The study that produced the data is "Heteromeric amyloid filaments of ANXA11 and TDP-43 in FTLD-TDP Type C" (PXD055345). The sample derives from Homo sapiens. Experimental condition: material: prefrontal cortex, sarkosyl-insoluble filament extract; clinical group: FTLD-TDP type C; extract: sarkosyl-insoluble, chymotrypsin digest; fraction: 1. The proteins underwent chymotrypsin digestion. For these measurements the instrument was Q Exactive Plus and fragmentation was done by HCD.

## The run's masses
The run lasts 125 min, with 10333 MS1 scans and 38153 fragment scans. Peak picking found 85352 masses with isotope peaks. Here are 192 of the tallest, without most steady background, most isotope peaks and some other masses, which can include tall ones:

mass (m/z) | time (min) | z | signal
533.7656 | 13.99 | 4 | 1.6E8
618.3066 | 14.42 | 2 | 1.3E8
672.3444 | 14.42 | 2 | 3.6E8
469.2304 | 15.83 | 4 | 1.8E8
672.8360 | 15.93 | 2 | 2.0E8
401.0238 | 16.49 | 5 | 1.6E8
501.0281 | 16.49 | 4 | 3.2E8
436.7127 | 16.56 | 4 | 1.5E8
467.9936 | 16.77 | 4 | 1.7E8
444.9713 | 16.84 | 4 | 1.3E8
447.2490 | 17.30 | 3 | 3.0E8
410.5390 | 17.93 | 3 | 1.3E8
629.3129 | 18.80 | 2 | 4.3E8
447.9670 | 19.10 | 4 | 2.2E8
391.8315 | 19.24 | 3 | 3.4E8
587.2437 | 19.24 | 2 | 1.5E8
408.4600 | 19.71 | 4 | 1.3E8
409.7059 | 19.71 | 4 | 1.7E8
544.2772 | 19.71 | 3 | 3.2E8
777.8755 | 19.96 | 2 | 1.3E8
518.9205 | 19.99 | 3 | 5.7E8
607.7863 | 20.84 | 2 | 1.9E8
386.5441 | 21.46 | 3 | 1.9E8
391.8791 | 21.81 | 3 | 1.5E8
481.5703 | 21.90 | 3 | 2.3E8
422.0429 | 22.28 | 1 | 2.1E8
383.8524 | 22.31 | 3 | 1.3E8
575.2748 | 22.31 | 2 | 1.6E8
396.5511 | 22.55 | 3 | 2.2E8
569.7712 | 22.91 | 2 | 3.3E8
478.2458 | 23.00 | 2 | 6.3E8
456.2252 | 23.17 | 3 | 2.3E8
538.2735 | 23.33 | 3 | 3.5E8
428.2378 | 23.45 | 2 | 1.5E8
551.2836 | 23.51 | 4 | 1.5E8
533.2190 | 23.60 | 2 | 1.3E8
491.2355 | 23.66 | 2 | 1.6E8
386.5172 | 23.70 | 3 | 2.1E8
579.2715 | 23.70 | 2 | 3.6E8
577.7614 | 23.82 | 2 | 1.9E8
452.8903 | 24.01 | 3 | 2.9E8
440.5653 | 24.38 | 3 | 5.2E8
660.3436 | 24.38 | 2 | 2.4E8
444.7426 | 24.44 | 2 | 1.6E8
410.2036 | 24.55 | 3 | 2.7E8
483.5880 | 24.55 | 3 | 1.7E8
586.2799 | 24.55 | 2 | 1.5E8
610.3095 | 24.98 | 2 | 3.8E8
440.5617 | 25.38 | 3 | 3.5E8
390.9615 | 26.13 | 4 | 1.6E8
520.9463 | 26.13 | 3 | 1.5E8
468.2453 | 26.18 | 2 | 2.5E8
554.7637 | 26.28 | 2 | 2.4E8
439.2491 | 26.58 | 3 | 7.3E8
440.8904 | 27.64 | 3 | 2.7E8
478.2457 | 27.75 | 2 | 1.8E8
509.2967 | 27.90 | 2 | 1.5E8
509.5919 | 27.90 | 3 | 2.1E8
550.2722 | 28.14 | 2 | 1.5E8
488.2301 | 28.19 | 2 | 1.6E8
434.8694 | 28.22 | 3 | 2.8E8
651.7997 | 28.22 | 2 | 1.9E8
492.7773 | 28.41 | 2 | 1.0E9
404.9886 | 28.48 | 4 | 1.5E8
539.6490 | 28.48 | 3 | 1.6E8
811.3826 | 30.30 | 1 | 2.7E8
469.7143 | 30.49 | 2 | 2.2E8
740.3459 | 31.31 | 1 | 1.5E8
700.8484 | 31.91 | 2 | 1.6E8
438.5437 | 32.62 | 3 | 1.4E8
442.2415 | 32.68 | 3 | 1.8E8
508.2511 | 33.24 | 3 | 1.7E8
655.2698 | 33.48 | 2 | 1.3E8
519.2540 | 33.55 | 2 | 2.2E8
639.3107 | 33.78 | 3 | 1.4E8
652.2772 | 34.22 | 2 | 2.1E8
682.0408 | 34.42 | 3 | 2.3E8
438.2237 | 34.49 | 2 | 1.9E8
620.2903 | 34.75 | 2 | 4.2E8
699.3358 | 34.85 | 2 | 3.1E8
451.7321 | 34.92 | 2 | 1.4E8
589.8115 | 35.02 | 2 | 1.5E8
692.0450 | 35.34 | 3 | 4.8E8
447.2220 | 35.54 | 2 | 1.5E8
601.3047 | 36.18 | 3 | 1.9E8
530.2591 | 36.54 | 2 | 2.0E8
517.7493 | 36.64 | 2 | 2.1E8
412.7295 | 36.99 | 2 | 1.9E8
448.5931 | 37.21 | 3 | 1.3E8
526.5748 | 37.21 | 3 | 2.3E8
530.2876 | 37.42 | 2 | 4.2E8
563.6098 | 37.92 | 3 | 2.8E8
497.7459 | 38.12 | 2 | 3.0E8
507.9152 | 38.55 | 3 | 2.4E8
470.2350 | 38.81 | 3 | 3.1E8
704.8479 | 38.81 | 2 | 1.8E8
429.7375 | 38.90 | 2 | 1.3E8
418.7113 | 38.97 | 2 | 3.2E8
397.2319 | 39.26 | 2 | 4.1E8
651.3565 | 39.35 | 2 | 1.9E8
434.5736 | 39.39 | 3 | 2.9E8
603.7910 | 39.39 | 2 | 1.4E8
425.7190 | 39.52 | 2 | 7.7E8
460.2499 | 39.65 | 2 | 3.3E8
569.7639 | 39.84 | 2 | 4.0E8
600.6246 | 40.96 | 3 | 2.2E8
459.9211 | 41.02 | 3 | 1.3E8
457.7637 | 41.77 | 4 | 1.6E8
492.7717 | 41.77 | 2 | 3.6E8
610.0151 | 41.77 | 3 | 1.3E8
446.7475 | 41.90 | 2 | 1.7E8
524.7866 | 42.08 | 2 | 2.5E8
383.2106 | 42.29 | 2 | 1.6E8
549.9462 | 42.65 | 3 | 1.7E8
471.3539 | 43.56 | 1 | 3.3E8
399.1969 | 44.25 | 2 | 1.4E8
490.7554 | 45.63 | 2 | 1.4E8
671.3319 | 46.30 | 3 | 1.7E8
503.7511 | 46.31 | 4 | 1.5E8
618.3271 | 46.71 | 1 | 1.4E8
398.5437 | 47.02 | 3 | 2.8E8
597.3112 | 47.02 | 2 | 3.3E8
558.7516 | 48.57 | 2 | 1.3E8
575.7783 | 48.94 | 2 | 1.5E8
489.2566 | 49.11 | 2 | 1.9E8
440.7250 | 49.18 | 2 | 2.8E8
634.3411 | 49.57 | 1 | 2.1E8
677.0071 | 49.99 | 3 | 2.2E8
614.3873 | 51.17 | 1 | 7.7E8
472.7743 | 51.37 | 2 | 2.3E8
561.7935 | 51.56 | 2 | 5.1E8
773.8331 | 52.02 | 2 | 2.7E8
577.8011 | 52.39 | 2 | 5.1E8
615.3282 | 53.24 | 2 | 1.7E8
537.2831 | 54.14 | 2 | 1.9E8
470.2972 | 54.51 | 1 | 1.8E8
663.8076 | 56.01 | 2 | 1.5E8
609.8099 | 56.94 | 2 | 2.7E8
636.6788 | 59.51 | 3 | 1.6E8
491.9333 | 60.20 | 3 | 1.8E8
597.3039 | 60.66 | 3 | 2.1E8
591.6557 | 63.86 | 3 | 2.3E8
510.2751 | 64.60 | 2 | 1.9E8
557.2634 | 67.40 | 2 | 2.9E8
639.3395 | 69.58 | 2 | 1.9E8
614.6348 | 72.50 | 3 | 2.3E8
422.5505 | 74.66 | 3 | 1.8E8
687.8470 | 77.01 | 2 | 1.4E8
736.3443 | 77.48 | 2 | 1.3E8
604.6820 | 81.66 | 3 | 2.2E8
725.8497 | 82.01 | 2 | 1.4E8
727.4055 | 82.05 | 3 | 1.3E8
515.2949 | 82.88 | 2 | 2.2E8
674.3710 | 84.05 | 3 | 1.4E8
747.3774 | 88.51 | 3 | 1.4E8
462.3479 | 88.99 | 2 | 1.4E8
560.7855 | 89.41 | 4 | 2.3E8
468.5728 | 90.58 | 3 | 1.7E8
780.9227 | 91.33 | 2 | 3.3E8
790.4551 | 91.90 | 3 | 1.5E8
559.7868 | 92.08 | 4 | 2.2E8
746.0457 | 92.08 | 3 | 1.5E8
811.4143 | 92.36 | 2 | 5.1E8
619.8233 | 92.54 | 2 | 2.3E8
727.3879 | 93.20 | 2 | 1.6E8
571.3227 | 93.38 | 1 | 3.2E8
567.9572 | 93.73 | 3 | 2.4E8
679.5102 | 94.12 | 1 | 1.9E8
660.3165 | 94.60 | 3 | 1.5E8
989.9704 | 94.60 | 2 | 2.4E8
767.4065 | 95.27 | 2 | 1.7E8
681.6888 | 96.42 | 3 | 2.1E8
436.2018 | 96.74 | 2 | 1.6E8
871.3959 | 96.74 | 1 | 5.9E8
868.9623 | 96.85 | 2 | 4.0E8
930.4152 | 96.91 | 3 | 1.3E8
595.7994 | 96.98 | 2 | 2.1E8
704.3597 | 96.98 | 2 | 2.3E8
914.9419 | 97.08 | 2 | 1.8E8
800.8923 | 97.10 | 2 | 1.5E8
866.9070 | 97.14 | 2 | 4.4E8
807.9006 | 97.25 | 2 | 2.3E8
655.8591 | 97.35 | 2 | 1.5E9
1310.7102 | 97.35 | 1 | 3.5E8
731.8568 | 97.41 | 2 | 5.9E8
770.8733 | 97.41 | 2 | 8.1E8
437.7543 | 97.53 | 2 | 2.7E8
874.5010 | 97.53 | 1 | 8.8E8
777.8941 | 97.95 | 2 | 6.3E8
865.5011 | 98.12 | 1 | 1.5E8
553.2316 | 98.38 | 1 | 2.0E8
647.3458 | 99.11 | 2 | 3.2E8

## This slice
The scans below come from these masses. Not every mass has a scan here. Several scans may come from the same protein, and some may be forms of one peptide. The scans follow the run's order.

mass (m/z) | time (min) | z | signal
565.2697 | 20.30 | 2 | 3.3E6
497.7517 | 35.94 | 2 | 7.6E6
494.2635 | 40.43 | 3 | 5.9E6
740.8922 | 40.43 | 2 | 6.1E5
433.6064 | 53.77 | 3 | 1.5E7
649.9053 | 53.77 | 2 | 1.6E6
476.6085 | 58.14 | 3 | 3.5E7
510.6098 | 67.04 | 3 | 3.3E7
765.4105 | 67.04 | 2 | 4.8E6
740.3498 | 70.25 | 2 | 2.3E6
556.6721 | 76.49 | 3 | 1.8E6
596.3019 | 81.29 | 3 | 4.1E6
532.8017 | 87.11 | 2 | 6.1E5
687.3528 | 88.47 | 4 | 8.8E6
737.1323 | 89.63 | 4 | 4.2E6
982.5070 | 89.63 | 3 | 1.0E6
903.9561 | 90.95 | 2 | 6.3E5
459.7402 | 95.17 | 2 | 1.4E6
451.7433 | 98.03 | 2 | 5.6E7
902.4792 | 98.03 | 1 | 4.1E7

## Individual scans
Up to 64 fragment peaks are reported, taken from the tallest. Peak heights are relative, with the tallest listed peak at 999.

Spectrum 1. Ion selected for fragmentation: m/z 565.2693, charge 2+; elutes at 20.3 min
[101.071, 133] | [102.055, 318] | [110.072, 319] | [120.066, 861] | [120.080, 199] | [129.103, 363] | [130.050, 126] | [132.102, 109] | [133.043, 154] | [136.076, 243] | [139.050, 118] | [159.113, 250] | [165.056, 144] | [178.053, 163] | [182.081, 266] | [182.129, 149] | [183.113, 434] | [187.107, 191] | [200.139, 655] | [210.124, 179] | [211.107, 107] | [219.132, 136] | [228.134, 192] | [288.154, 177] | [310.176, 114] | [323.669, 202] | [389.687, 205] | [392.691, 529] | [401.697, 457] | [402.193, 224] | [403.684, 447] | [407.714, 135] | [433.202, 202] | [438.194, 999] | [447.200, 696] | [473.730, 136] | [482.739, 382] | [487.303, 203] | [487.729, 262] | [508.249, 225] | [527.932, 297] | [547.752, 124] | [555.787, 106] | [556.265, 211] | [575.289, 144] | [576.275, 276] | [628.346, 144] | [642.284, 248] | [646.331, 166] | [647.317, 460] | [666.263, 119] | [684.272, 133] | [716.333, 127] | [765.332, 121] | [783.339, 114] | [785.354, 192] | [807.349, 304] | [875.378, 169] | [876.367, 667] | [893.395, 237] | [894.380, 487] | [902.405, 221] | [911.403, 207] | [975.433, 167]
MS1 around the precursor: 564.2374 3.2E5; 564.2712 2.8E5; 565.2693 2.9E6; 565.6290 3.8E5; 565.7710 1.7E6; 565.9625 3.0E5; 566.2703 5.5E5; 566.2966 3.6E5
Interpreted peaks: 120.066 y1 +T, 219.132 y2 +V, 902.405 y8, 228.134 b2 +QV, 911.403 b8, 102.055 y1-H2O, 288.154 y3-H2O, 210.124 b2-H2O, 211.107 b2-NH3, 310.176 b3-NH3, 575.289 b5-H2O, 576.275 b5-NH3, 646.331 b6-H2O, 647.317 b6-NH3, 323.669 b6-H2O++, 807.349 b7-NH3, 403.684 b7-H2O++, 893.395 b8-H2O, 894.380 b8-NH3, 447.200 b8-H2O++, 101.071 a1, 200.139 a2, 556.265 precursor-H2O++, 159.113 int. SV-CO, 187.107 int. SV, 110.072 imm. H, 133.043 imm. C(cam)
Candidate peptides: {"QVVEHAC[Carbamidomethyl]SVT": 0.80}

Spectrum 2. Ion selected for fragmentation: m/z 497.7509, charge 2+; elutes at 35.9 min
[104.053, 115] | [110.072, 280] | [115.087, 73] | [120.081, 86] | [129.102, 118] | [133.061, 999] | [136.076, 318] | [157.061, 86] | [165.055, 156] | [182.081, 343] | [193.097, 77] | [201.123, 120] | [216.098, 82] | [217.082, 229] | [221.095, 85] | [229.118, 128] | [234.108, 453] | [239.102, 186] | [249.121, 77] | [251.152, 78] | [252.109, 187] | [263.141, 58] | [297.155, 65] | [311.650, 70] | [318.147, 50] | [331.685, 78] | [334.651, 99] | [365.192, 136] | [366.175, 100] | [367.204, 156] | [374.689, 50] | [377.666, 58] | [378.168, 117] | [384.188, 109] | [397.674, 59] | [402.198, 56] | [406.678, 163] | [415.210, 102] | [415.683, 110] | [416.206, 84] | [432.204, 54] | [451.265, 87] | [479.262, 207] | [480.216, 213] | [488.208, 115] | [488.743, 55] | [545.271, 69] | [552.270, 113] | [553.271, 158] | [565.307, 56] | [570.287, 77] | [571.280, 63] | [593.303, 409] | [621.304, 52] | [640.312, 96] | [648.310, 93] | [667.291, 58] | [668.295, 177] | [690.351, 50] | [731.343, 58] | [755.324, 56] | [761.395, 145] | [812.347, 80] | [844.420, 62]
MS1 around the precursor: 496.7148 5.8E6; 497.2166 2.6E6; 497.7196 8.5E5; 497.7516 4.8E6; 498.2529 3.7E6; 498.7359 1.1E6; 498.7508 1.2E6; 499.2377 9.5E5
Interpreted peaks: 133.061 y1 +N, 234.108 y2 +T, 402.198 y4 +PA, 229.118 b2 +ID, 479.262 b4 +IH, 593.303 b5 +N, 297.155 b5++, 690.351 b6 +P, 761.395 b7 +A, 216.098 y2-H2O, 217.082 y2-NH3, 384.188 y4-H2O, 318.147 y6-H2O++, 374.689 y7-H2O++, 432.204 y8-H2O++, 201.123 a2, 451.265 a4, 565.307 a5, 488.743 precursor-H2O++, 251.152 int. IH, 252.109 int. HN, 365.192 int. IHN, 366.175 int. DIH, 480.216 int. DIHN, 110.072 imm. H
Candidate peptides: {"IDIHNPATN": 0.99}

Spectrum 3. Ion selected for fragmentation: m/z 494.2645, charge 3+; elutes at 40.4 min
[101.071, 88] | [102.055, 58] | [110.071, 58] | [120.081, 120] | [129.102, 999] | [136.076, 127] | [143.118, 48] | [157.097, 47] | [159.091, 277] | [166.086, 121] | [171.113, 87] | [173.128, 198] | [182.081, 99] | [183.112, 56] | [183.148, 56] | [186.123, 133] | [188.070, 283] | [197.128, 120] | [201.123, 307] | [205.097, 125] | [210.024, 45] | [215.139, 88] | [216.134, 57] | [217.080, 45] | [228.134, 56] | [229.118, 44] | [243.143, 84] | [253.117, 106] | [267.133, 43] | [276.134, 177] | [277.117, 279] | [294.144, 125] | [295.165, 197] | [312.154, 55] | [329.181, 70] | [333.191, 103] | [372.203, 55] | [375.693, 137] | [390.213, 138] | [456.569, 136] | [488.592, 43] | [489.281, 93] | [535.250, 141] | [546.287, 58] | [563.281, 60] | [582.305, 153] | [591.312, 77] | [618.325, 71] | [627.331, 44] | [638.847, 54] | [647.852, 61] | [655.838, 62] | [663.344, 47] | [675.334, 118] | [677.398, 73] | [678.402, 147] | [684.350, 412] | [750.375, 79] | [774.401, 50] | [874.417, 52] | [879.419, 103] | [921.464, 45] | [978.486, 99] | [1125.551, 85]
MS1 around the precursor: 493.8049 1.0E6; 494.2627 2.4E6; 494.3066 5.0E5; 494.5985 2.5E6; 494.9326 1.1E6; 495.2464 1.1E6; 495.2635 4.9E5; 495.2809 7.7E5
Interpreted peaks: 205.097 y1 +W, 333.191 y2 +K, 535.250 y4 +SD, 663.344 y5 +K, 750.375 y6 +S, 375.693 y6++, 879.419 y7 +E, 978.486 y8 +V, 1125.551 y9 +F, 563.281 y9++, 627.331 y10++ +K, 655.838 y11++ +G, 684.350 y12++ +G, 456.569 y12+++, 171.113 b2 +IG, 228.134 b3 +G, 638.847 b12++, 618.325 y10-H2O++, 243.143 b5-H2O++, 143.118 a2, 488.592 precursor-NH3+++, 390.213 int. GGKF, 102.055 imm. E, 120.081 imm. F, 159.091 imm. W
Candidate peptides: {"IGGKFVESKSDKW": 0.99}

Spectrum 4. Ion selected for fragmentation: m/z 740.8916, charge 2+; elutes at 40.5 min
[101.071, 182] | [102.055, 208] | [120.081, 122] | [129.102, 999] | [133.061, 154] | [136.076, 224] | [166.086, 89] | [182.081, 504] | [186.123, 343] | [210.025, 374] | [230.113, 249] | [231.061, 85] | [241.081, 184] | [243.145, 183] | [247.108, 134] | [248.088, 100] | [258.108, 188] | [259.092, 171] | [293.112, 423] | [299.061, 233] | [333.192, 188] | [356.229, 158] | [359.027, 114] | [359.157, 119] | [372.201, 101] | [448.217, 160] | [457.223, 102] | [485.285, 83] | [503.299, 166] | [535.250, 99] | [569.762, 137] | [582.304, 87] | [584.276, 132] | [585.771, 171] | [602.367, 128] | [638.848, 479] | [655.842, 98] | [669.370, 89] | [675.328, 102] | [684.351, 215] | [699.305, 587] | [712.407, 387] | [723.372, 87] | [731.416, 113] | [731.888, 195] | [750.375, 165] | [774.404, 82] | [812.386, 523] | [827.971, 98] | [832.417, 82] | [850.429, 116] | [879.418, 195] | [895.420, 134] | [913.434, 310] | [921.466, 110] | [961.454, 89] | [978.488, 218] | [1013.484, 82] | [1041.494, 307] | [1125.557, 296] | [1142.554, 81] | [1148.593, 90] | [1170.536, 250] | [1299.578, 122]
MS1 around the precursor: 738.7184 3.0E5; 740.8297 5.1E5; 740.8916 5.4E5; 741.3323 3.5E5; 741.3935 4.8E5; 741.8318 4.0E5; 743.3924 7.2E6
The same neutral mass as scan 3, in a different charge state and at about the same time. Recurring here: scan 3's y2, y4, y6, y7, y8, y9, y11++ and y12++.
Interpreted peaks: 333.192 y2 +KW, 448.217 y3 +D, 535.250 y4 +S, 750.375 y6 +SK, 879.418 y7 +E, 978.488 y8 +V, 1125.557 y9 +F, 655.842 y11++ +GK, 684.351 y12++ +G, 356.229 b4, 503.299 b5 +F, 602.367 b6 +V, 1148.593 b11, 638.848 b12++ +K, 961.454 y8-NH3, 485.285 b5-H2O, 731.888 precursor-H2O++, 243.145 int. GGK, 102.055 imm. E, 120.081 imm. F
Candidate peptides: {"IGGKFVESKSDKW": 0.99}
Likely co-fragmented peptide: TRNPDDITQEEY, charge 2, m/z 740.83; its peaks: 182.081 y1, 372.201 b3, 584.276 b5, 699.305 b6, 812.386 b7, 913.434 b8, 1041.494 b9, 1170.536 b10, 1299.578 b11

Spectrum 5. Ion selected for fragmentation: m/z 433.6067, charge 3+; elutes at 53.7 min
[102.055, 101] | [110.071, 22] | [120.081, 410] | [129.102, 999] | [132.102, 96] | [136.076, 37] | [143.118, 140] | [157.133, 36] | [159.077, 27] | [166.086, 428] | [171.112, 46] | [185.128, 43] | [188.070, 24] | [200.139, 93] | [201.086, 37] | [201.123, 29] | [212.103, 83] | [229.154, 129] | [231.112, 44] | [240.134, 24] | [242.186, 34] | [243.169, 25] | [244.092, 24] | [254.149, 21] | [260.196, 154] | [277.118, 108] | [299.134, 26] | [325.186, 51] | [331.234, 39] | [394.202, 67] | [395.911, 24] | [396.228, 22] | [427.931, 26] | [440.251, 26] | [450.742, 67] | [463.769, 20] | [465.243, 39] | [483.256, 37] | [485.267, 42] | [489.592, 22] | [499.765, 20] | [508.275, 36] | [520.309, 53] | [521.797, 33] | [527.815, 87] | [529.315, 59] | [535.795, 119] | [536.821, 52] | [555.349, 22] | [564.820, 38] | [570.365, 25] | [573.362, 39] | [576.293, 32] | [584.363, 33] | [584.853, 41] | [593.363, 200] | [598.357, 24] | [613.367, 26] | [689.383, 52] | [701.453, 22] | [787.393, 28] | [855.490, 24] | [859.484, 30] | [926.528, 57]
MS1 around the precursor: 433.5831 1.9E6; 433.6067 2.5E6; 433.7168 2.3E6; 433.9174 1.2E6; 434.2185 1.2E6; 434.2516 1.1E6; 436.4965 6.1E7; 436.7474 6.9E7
Interpreted peaks: 132.102 y1 +L, 260.196 y2 +K, 331.234 y3 +A, 573.362 y5 +EI, 701.453 y6 +K, 529.315 y9++ +ENL, 593.363 y10++ +K, 395.911 y10+++, 242.186 b2 +IK, 485.267 b4 +EN, 598.357 b5 +L, 855.490 b7 +KE, 520.309 b9++ +IA, 584.363 b10++ +K, 243.169 y2-NH3, 555.349 y5-H2O, 584.853 y10-NH3++, 427.931 precursor-NH3+++, 102.055 imm. E
Candidate peptides: {"IKENLKEIAKL": 0.99}

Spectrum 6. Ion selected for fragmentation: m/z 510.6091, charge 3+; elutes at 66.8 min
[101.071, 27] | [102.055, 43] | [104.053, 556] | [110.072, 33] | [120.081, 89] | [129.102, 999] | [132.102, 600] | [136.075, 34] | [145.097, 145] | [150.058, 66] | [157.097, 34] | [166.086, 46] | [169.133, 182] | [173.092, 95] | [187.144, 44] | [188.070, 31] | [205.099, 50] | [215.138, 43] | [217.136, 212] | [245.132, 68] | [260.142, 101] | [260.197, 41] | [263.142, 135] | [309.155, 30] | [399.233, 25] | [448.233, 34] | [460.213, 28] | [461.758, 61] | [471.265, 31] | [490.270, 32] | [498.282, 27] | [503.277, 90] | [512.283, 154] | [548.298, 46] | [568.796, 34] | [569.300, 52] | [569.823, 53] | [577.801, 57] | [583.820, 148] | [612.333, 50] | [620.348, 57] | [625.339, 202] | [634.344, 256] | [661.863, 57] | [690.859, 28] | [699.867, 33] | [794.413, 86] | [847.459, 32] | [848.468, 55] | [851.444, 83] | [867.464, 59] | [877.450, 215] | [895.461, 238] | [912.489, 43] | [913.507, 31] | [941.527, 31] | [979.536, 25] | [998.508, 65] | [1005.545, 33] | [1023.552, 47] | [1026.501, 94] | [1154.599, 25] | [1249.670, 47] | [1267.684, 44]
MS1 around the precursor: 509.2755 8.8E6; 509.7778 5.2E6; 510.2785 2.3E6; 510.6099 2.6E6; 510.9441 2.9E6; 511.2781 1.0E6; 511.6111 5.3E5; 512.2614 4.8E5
Interpreted peaks: 132.102 y1 +L, 263.142 y2 +M, 245.132 b2 +LM, 941.527 b8, 471.265 b8++, 548.298 b10++ +PG, 583.820 b11++ +A, 1267.684 b12 +T, 634.344 b12++, 699.867 b13++ +M, 1249.670 b12-H2O, 625.339 b12-H2O++, 690.859 b13-H2O++, 217.136 a2, 569.300 int. PSERV, 102.055 imm. E, 104.053 imm. M
Candidate peptides: {"LMKPSERVPGATML": 0.90}

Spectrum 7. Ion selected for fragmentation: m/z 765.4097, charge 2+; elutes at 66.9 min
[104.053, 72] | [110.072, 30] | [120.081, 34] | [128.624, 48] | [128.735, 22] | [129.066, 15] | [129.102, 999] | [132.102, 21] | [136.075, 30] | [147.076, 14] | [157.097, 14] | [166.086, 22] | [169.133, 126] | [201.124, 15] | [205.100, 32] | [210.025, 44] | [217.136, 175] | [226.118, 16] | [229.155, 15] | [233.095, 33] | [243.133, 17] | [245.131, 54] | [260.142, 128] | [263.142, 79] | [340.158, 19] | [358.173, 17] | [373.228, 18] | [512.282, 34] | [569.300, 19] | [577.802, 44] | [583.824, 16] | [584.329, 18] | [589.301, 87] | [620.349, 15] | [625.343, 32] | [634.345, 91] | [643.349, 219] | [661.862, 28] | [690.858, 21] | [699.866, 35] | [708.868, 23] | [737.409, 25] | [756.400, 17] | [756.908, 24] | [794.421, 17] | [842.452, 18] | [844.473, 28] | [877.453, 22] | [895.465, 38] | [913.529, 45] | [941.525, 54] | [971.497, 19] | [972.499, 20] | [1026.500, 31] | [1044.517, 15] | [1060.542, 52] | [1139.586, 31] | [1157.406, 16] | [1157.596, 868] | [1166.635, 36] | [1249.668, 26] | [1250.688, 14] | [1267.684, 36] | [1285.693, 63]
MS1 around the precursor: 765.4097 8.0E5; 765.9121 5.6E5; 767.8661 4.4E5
The same neutral mass as scan 6, in a different charge state and at about the same time. Recurring here: scan 6's b2, b8, b11++, b12, b12++, b13++, y1 and y2.
Interpreted peaks: 132.102 y1 +L, 263.142 y2 +M, 589.301 y6, 844.473 y8 +RV, 1060.542 y10 +SE, 1157.596 y11 +P, 1285.693 y12 +K, 643.349 y12++, 708.868 y13++ +M, 245.131 b2 +LM, 373.228 b3 +K, 842.452 b7, 941.525 b8 +V, 1166.635 b11 +PGA, 583.824 b11++, 1267.684 b12 +T, 634.345 b12++, 699.866 b13++ +M, 1139.586 y11-H2O, 1249.668 b12-H2O, 625.343 b12-H2O++, 690.858 b13-H2O++, 217.136 a2, 913.529 a8, 756.400 precursor-H2O++, 756.908 precursor-NH3++, 129.066 int. GA, 205.100 int. TM-CO, 226.118 int. PGA, 233.095 int. TM, 260.142 int. MK, 569.300 int. PSERV, 104.053 imm. M, 584.329 b11++ 13C
Candidate peptides: {"LMKPSERVPGATML": 0.99}

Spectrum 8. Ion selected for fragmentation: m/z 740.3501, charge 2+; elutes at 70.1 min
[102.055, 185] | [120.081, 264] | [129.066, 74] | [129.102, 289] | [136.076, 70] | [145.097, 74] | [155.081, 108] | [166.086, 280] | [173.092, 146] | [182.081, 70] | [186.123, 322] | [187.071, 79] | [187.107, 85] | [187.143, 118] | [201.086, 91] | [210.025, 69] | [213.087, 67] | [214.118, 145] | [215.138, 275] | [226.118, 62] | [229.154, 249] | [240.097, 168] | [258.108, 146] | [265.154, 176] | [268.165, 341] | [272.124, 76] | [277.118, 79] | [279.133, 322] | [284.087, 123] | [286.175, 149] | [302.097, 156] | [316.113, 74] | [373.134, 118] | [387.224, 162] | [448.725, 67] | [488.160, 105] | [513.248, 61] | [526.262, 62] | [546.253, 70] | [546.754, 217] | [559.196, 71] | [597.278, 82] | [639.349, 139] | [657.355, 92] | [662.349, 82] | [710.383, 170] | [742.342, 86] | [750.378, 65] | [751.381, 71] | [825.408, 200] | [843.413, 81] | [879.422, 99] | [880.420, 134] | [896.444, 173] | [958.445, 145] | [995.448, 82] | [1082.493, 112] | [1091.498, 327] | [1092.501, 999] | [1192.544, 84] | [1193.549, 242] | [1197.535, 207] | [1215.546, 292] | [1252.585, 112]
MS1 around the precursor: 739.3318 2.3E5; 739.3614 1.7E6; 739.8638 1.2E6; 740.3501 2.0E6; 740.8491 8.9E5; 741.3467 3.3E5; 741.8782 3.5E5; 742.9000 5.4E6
Interpreted peaks: 166.086 y1 +F, 265.154 y2 +V, 258.108 b2 +EQ, 657.355 b6, 843.413 b8 +AD, 1215.546 b12, 240.097 b2-H2O, 526.262 b5-H2O, 639.349 b6-H2O, 710.383 b7-H2O, 825.408 b8-H2O, 896.444 b9-H2O, 448.725 b9-H2O++, 513.248 b10-H2O++, 1197.535 b12-H2O, 102.055 a1, 268.165 int. TLA-H2O, 272.124 int. GDV, 284.087 int. EGD-H2O, 286.175 int. TLA, 302.097 int. EGD, 316.113 int. DAE, 373.134 int. DAEG, 120.081 imm. F
Candidate peptides: {"EQGKTLADAEGDVF": 0.90}

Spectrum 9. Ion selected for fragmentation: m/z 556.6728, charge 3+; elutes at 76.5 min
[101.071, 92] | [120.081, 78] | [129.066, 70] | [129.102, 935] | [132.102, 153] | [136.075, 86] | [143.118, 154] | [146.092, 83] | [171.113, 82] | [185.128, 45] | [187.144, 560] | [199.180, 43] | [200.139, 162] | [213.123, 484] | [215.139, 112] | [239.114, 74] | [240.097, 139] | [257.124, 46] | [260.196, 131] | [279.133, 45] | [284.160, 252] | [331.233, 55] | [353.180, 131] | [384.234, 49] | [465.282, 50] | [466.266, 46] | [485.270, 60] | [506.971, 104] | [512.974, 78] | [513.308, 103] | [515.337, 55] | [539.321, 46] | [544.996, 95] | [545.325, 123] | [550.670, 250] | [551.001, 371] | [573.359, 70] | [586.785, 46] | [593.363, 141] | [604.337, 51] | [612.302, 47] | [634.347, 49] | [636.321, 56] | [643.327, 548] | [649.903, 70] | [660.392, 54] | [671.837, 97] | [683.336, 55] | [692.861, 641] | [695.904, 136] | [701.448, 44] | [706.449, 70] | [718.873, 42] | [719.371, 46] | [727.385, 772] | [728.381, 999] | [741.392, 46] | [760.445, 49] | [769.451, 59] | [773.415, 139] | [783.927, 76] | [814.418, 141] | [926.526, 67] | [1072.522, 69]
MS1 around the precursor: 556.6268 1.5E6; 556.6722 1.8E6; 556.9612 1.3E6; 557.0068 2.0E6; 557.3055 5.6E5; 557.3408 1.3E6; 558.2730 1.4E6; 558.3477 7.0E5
Against scan 5, the neutral mass is about 369.20 Da heavier. Recurring here: scan 5's y1, y2, y3, y5, y6 and y10++.
Interpreted peaks: 132.102 y1 +L, 260.196 y2 +K, 331.233 y3 +A, 573.359 y5 +EI, 701.448 y6 +K, 593.363 y10++, 649.903 y11++ +I, 706.449 y12++ +L, 257.124 b2 +QQ, 239.114 b2-H2O, 240.097 b2-NH3, 353.180 b3-NH3, 465.282 b4-H2O, 466.266 b4-NH3, 539.321 b9-H2O++, 604.337 b10-NH3++, 660.392 b11-H2O++, 695.904 b12-H2O++, 760.445 b13-NH3++, 101.071 a1, 550.670 precursor-H2O+++, 551.001 precursor-NH3+++, 485.270 int. IKEN
Candidate peptides: {"QQLIKENLKEIAKL": 0.99}

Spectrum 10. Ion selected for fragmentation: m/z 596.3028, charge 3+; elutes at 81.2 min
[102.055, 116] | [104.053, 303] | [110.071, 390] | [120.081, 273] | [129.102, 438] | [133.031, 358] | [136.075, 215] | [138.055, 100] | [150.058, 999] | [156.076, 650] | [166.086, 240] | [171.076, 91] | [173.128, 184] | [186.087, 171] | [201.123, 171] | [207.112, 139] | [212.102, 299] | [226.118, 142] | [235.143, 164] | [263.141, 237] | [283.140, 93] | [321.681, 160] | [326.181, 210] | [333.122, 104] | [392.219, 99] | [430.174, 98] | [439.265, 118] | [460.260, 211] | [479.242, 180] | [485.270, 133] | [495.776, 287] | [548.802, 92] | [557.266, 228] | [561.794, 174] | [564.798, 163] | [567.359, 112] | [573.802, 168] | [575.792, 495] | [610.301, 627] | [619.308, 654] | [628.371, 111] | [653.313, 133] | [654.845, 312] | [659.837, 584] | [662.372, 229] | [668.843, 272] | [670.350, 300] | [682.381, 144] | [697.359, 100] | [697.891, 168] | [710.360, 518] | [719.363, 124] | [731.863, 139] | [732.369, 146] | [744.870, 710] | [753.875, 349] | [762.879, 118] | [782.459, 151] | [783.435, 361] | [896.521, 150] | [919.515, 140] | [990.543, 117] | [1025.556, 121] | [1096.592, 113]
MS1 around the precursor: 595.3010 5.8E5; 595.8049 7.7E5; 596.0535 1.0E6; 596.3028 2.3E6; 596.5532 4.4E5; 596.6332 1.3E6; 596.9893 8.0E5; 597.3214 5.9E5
Interpreted peaks: 150.058 y1 +M, 263.141 y2 +L, 782.459 b7, 919.515 b8 +H, 460.260 b8++, 990.543 b9 +A, 495.776 b9++, 575.792 b10++ +C[Carbamidomethyl], 619.308 b11++ +S, 668.843 b12++ +V, 719.363 b13++ +T, 762.879 b14++ +S, 610.301 b11-H2O++, 659.837 b12-H2O++, 710.360 b13-H2O++, 753.875 b14-H2O++, 173.128 int. VT-CO, 201.123 int. VT, 102.055 imm. E, 104.053 imm. M, 110.071 imm. H
Candidate peptides: {"RGLQVVEHAC[Carbamidomethyl]SVTSLM": 0.99}

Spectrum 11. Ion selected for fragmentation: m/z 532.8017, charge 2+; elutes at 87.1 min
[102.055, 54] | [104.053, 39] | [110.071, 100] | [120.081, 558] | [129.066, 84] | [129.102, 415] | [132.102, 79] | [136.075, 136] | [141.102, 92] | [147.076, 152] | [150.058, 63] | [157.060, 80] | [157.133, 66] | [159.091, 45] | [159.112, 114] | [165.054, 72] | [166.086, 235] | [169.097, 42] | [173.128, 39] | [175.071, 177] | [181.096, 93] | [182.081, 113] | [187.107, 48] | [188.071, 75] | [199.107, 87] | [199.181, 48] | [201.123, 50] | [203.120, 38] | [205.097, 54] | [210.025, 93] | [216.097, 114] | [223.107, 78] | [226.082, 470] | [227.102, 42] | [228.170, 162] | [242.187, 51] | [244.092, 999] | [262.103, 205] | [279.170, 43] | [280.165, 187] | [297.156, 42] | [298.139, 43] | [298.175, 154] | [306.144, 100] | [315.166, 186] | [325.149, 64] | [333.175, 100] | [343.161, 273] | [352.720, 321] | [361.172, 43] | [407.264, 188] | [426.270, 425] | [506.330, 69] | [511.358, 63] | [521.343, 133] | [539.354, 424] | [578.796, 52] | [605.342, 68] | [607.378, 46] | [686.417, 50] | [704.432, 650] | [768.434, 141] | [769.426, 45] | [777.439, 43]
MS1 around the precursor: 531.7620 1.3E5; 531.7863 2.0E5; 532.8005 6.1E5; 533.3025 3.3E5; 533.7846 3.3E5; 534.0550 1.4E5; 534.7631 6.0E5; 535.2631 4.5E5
Interpreted peaks: 166.086 y1 +F, 279.170 y2 +L, 407.264 y3 +K, 506.330 y4 +V, 607.378 y5 +T, 704.432 y6 +P, 352.720 y6++, 175.071 b2 +SS, 262.103 b3 +S, 361.172 b4 +V, 686.417 y6-H2O, 157.060 b2-H2O, 244.092 b3-H2O, 343.161 b4-H2O, 147.076 a2, 333.175 a4, 159.112 int. SV-CO, 169.097 int. SV-H2O, 173.128 int. TV-CO, 181.096 int. PT-H2O, 187.107 int. SV, 199.107 int. PT, 201.123 int. TV, 228.170 int. VK, 242.187 int. KL, 280.165 int. VPT-H2O, 298.175 int. VPT, 426.270 int. PTVK, 539.354 int. PTVKL, 120.081 imm. F
Candidate peptides: {"SSSVPTVKLF": 0.99}

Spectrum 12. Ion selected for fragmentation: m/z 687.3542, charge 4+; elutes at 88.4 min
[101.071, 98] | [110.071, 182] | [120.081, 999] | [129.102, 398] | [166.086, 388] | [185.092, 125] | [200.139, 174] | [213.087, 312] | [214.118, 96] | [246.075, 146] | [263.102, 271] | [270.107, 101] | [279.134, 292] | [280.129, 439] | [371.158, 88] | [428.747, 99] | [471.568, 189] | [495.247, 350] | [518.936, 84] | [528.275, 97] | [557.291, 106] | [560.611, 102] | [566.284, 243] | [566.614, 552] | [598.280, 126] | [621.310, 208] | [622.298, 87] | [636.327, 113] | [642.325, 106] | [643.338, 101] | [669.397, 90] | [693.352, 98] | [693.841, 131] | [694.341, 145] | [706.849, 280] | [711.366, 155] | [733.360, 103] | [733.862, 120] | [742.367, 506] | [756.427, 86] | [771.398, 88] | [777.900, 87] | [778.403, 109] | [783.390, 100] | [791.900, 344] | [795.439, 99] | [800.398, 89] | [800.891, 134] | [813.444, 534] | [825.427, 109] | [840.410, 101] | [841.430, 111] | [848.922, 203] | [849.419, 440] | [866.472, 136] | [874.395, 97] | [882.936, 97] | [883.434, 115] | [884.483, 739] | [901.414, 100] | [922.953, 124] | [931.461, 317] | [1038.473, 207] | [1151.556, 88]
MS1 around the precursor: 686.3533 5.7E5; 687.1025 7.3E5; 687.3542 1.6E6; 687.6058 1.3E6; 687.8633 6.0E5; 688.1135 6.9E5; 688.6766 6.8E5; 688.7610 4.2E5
Interpreted peaks: 166.086 y1 +F, 280.129 y2 +N, 901.414 y8, 1038.473 y9 +H, 1151.556 y10 +I, 825.427 y15++, 882.936 y16++ +D, 931.461 y17++ +P, 621.310 y17+++, 849.419 y24+++, 200.139 b2 +AK, 669.397 b6, 756.427 b7 +S, 813.444 b8 +G, 884.483 b9 +A, 263.102 y2-NH3, 922.953 y17-NH3++, 795.439 b8-H2O, 866.472 b9-H2O, 185.092 int. PD-CO, 213.087 int. PD, 214.118 int. VN, 270.107 int. PDG, 371.158 int. PDGT, 598.280 int. PDGTLN, 101.071 imm. Q, 110.071 imm. H, 120.081 imm. F, 883.434 y16++ 13C
Candidate peptides: {"AKLLQDSGAPDGTLNIIHGQHEAVNF picked at isotope +1": 0.90}

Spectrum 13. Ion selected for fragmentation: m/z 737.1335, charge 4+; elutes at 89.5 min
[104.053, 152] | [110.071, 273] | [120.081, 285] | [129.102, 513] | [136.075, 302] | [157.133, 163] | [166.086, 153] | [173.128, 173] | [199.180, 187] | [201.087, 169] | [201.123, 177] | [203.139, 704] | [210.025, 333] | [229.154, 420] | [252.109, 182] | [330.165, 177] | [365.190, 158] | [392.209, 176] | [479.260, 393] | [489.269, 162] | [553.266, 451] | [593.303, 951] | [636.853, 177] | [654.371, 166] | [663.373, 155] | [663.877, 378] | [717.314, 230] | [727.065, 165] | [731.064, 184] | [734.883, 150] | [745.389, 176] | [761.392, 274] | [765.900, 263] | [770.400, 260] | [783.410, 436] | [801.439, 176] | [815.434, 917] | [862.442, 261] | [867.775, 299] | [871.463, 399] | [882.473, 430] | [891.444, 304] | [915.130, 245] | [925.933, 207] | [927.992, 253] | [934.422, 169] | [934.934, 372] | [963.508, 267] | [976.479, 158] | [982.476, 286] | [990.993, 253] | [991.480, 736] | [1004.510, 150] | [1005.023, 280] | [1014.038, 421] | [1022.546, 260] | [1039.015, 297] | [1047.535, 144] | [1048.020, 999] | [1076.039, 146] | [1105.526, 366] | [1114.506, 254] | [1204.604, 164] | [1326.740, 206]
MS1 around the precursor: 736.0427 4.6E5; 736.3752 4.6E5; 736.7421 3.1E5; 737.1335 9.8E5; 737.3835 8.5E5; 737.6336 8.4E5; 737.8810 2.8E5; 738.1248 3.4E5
Relative to scan 2, the neutral mass is about 1951.02 Da heavier. The peaks in common include that scan's b4, b5 and b7.
Interpreted peaks: 203.139 y2 +IA, 871.463 y17++, 479.260 b4, 593.303 b5 +N, 761.392 b7 +PA, 862.442 b8 +T, 976.479 b9 +N, 1105.526 b10 +E, 553.266 b10++, 1204.604 b11 +V, 765.900 b14++ +IGR, 815.434 b15++ +V, 927.992 b17++ +PQ, 963.508 b18++ +A, 1014.038 b19++ +T, 867.775 b24+++, 891.444 b25+++ +A, 915.130 b26+++ +A, 1005.023 b19-H2O++, 201.123 a2, 201.087 int. AE, 252.109 int. HN, 365.190 int. IHN, 104.053 imm. M, 110.071 imm. H
Candidate peptides: {"IDIHNPATNEVIGRVPQATKAEMDAAIA": 0.99}

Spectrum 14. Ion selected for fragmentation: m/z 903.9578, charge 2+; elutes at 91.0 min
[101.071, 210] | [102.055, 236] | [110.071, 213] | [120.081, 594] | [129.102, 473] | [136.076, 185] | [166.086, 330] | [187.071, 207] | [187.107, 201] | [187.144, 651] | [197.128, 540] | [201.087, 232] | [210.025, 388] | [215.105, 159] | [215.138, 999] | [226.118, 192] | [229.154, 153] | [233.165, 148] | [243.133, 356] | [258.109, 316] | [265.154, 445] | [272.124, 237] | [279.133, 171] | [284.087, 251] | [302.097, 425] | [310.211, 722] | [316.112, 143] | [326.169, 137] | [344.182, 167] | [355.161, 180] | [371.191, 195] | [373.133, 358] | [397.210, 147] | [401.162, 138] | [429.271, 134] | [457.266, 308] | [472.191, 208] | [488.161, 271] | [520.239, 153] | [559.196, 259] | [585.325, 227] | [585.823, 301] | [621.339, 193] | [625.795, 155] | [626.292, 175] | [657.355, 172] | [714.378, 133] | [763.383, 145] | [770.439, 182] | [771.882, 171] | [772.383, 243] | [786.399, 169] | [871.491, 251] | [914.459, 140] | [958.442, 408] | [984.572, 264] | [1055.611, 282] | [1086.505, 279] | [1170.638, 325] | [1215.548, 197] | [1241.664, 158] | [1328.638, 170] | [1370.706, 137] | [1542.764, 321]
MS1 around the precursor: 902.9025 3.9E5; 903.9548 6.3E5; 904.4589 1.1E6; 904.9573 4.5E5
Relative to scan 8, this peptide measures about 327.22 Da heavier. Recurring here: that scan's y1 and y2. Moved by the same mass: that scan's b2 to 585.325 (b5 here), b6 to 984.572 (b9 here), b8 to 1170.638 (b11 here), b12 to 1542.764 (b15 here).
Interpreted peaks: 166.086 y1 +F, 265.154 y2 +V, 215.138 b2 +IT, 457.266 b4 +LE, 585.325 b5 +Q, 770.439 b7 +GK, 871.491 b8 +T, 984.572 b9 +L, 1055.611 b10 +A, 1170.638 b11 +D, 585.823 b11++, 1241.664 b12 +A, 621.339 b12++, 1370.706 b13 +E, 714.378 b14++ +G, 1542.764 b15 +D, 771.882 b15++, 197.128 b2-H2O, 310.211 b3-H2O, 763.383 b15-NH3++, 187.144 a2, 429.271 a4, 187.071 int. AD, 201.087 int. AE, 243.133 int. LE, 258.109 int. EQ, 272.124 int. GDV, 284.087 int. EGD-H2O, 302.097 int. EGD, 316.112 int. DAE, 326.169 int. TLE-H2O, 344.182 int. TLE, 371.191 int. LEQ, 373.133 int. DAEG, 101.071 imm. Q, 102.055 imm. E, 120.081 imm. F, 772.383 b15++ 13C
Candidate peptides: {"ITLEQGKTLADAEGDVF": 0.99}

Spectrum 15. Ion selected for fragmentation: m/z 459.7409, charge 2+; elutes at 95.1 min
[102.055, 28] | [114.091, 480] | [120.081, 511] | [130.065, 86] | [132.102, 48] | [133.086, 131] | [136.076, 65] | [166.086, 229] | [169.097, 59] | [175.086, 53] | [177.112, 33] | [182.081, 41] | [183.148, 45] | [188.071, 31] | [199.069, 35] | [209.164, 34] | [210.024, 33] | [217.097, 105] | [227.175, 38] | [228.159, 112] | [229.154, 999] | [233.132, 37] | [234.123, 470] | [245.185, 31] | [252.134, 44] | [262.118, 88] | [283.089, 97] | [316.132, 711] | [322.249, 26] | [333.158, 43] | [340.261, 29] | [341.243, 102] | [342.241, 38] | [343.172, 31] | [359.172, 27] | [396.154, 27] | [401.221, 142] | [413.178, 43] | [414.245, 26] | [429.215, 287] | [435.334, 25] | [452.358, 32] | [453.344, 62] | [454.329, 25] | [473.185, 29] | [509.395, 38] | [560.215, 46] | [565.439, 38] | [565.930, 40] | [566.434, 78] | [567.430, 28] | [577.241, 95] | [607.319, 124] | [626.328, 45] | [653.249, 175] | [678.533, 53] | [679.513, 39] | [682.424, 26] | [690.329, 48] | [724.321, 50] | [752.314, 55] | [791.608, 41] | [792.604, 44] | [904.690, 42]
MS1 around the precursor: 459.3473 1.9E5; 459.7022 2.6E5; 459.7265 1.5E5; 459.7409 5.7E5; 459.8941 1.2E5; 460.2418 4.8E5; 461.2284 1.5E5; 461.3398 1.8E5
Interpreted peaks: 132.102 y1 +L, 229.154 y2 +P, 342.241 y3 +I, 262.118 b2 +NF, 359.172 b3 +P, 577.241 b5 +AM[Oxidation], 690.329 b6 +I, 114.091 y1-H2O, 413.178 b4-NH3, 560.215 b5-NH3, 626.328 b6-CH4SO, 234.123 a2, 316.132 int. PAM[Oxidation], 429.215 int. PAM[Oxidation]I, 120.081 imm. F
Candidate peptides: {"NFPAM[Oxidation]IPL": 0.99}

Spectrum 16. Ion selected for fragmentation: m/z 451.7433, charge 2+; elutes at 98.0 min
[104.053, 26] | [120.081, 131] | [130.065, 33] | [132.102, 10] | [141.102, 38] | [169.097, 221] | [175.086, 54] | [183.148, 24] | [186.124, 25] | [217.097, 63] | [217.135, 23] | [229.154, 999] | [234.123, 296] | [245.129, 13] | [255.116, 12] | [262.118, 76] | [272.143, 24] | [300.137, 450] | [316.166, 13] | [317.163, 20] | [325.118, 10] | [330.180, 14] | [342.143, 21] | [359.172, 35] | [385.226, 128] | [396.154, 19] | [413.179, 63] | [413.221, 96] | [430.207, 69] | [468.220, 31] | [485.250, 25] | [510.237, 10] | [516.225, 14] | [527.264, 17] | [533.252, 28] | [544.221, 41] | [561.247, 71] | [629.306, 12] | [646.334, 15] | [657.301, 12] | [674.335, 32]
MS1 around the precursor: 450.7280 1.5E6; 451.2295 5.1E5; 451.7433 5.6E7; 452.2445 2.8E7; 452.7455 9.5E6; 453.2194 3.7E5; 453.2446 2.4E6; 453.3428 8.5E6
Compared with scan 15, this peptide measures about 16.00 Da lighter. The peaks in common include scan 15's b2, b3, y1 and y2. Moved by the same mass: that scan's b5 to 561.247, b6 to 674.335.
Interpreted peaks: 132.102 y1 +L, 229.154 y2 +P, 262.118 b2 +NF, 359.172 b3 +P, 430.207 b4 +A, 561.247 b5 +M, 674.335 b6 +I, 342.143 b3-NH3, 413.179 b4-NH3, 544.221 b5-NH3, 657.301 b6-NH3, 234.123 a2, 533.252 a5, 646.334 a6, 141.102 int. PA-CO, 169.097 int. PA, 245.129 int. FP, 300.137 int. PAM, 316.166 int. FPA, 413.221 int. PAMI, 104.053 imm. M, 120.081 imm. F
Candidate peptides: {"NFPAMIPL": 0.99}

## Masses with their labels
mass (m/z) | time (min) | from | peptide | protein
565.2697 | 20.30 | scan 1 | QVVEHAC[Carbamidomethyl]SVT (uncertain) | ALDH6A1, if the peptide is right
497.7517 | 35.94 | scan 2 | IDIHNPATN | ALDH6A1
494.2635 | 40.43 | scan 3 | IGGKFVESKSDKW | ALDH6A1
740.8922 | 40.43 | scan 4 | IGGKFVESKSDKW | ALDH6A1
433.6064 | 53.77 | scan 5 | IKENLKEIAKL | ALDH6A1
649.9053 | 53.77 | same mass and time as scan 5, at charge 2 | IKENLKEIAKL | ALDH6A1
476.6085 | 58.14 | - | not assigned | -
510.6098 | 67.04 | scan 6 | LMKPSERVPGATML | ALDH6A1
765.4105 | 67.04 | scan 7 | LMKPSERVPGATML | ALDH6A1
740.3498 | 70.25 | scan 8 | EQGKTLADAEGDVF | ALDH6A1
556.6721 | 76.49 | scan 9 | QQLIKENLKEIAKL | ALDH6A1
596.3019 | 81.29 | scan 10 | RGLQVVEHAC[Carbamidomethyl]SVTSLM | ALDH6A1
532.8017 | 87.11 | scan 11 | SSSVPTVKLF | ALDH6A1
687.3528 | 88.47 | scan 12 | AKLLQDSGAPDGTLNIIHGQHEAVNF picked at isotope +1 | ALDH6A1
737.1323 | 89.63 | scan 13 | IDIHNPATNEVIGRVPQATKAEMDAAIA | ALDH6A1
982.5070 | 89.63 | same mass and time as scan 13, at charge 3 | IDIHNPATNEVIGRVPQATKAEMDAAIA | ALDH6A1
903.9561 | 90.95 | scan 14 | ITLEQGKTLADAEGDVF | ALDH6A1
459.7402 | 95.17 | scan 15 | NFPAM[Oxidation]IPL | ALDH6A1
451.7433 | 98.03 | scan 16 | NFPAMIPL | ALDH6A1
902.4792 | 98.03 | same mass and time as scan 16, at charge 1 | NFPAMIPL | ALDH6A1

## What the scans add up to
- Scans 2, 3, 4, 5, 6, 7, 8, 9, 10, 11, 12, 13, 14, 15 and 16: 12 peptides of Methylmalonate-semialdehyde/malonate-semialdehyde dehydrogenase [acylating], mitochondrial (ALDH6A1, Q02252). These scans cover residues 34-84, 109-155, 186-193, 207-220 and 222-247 of its 535 residues. Scan 1 may belong here too.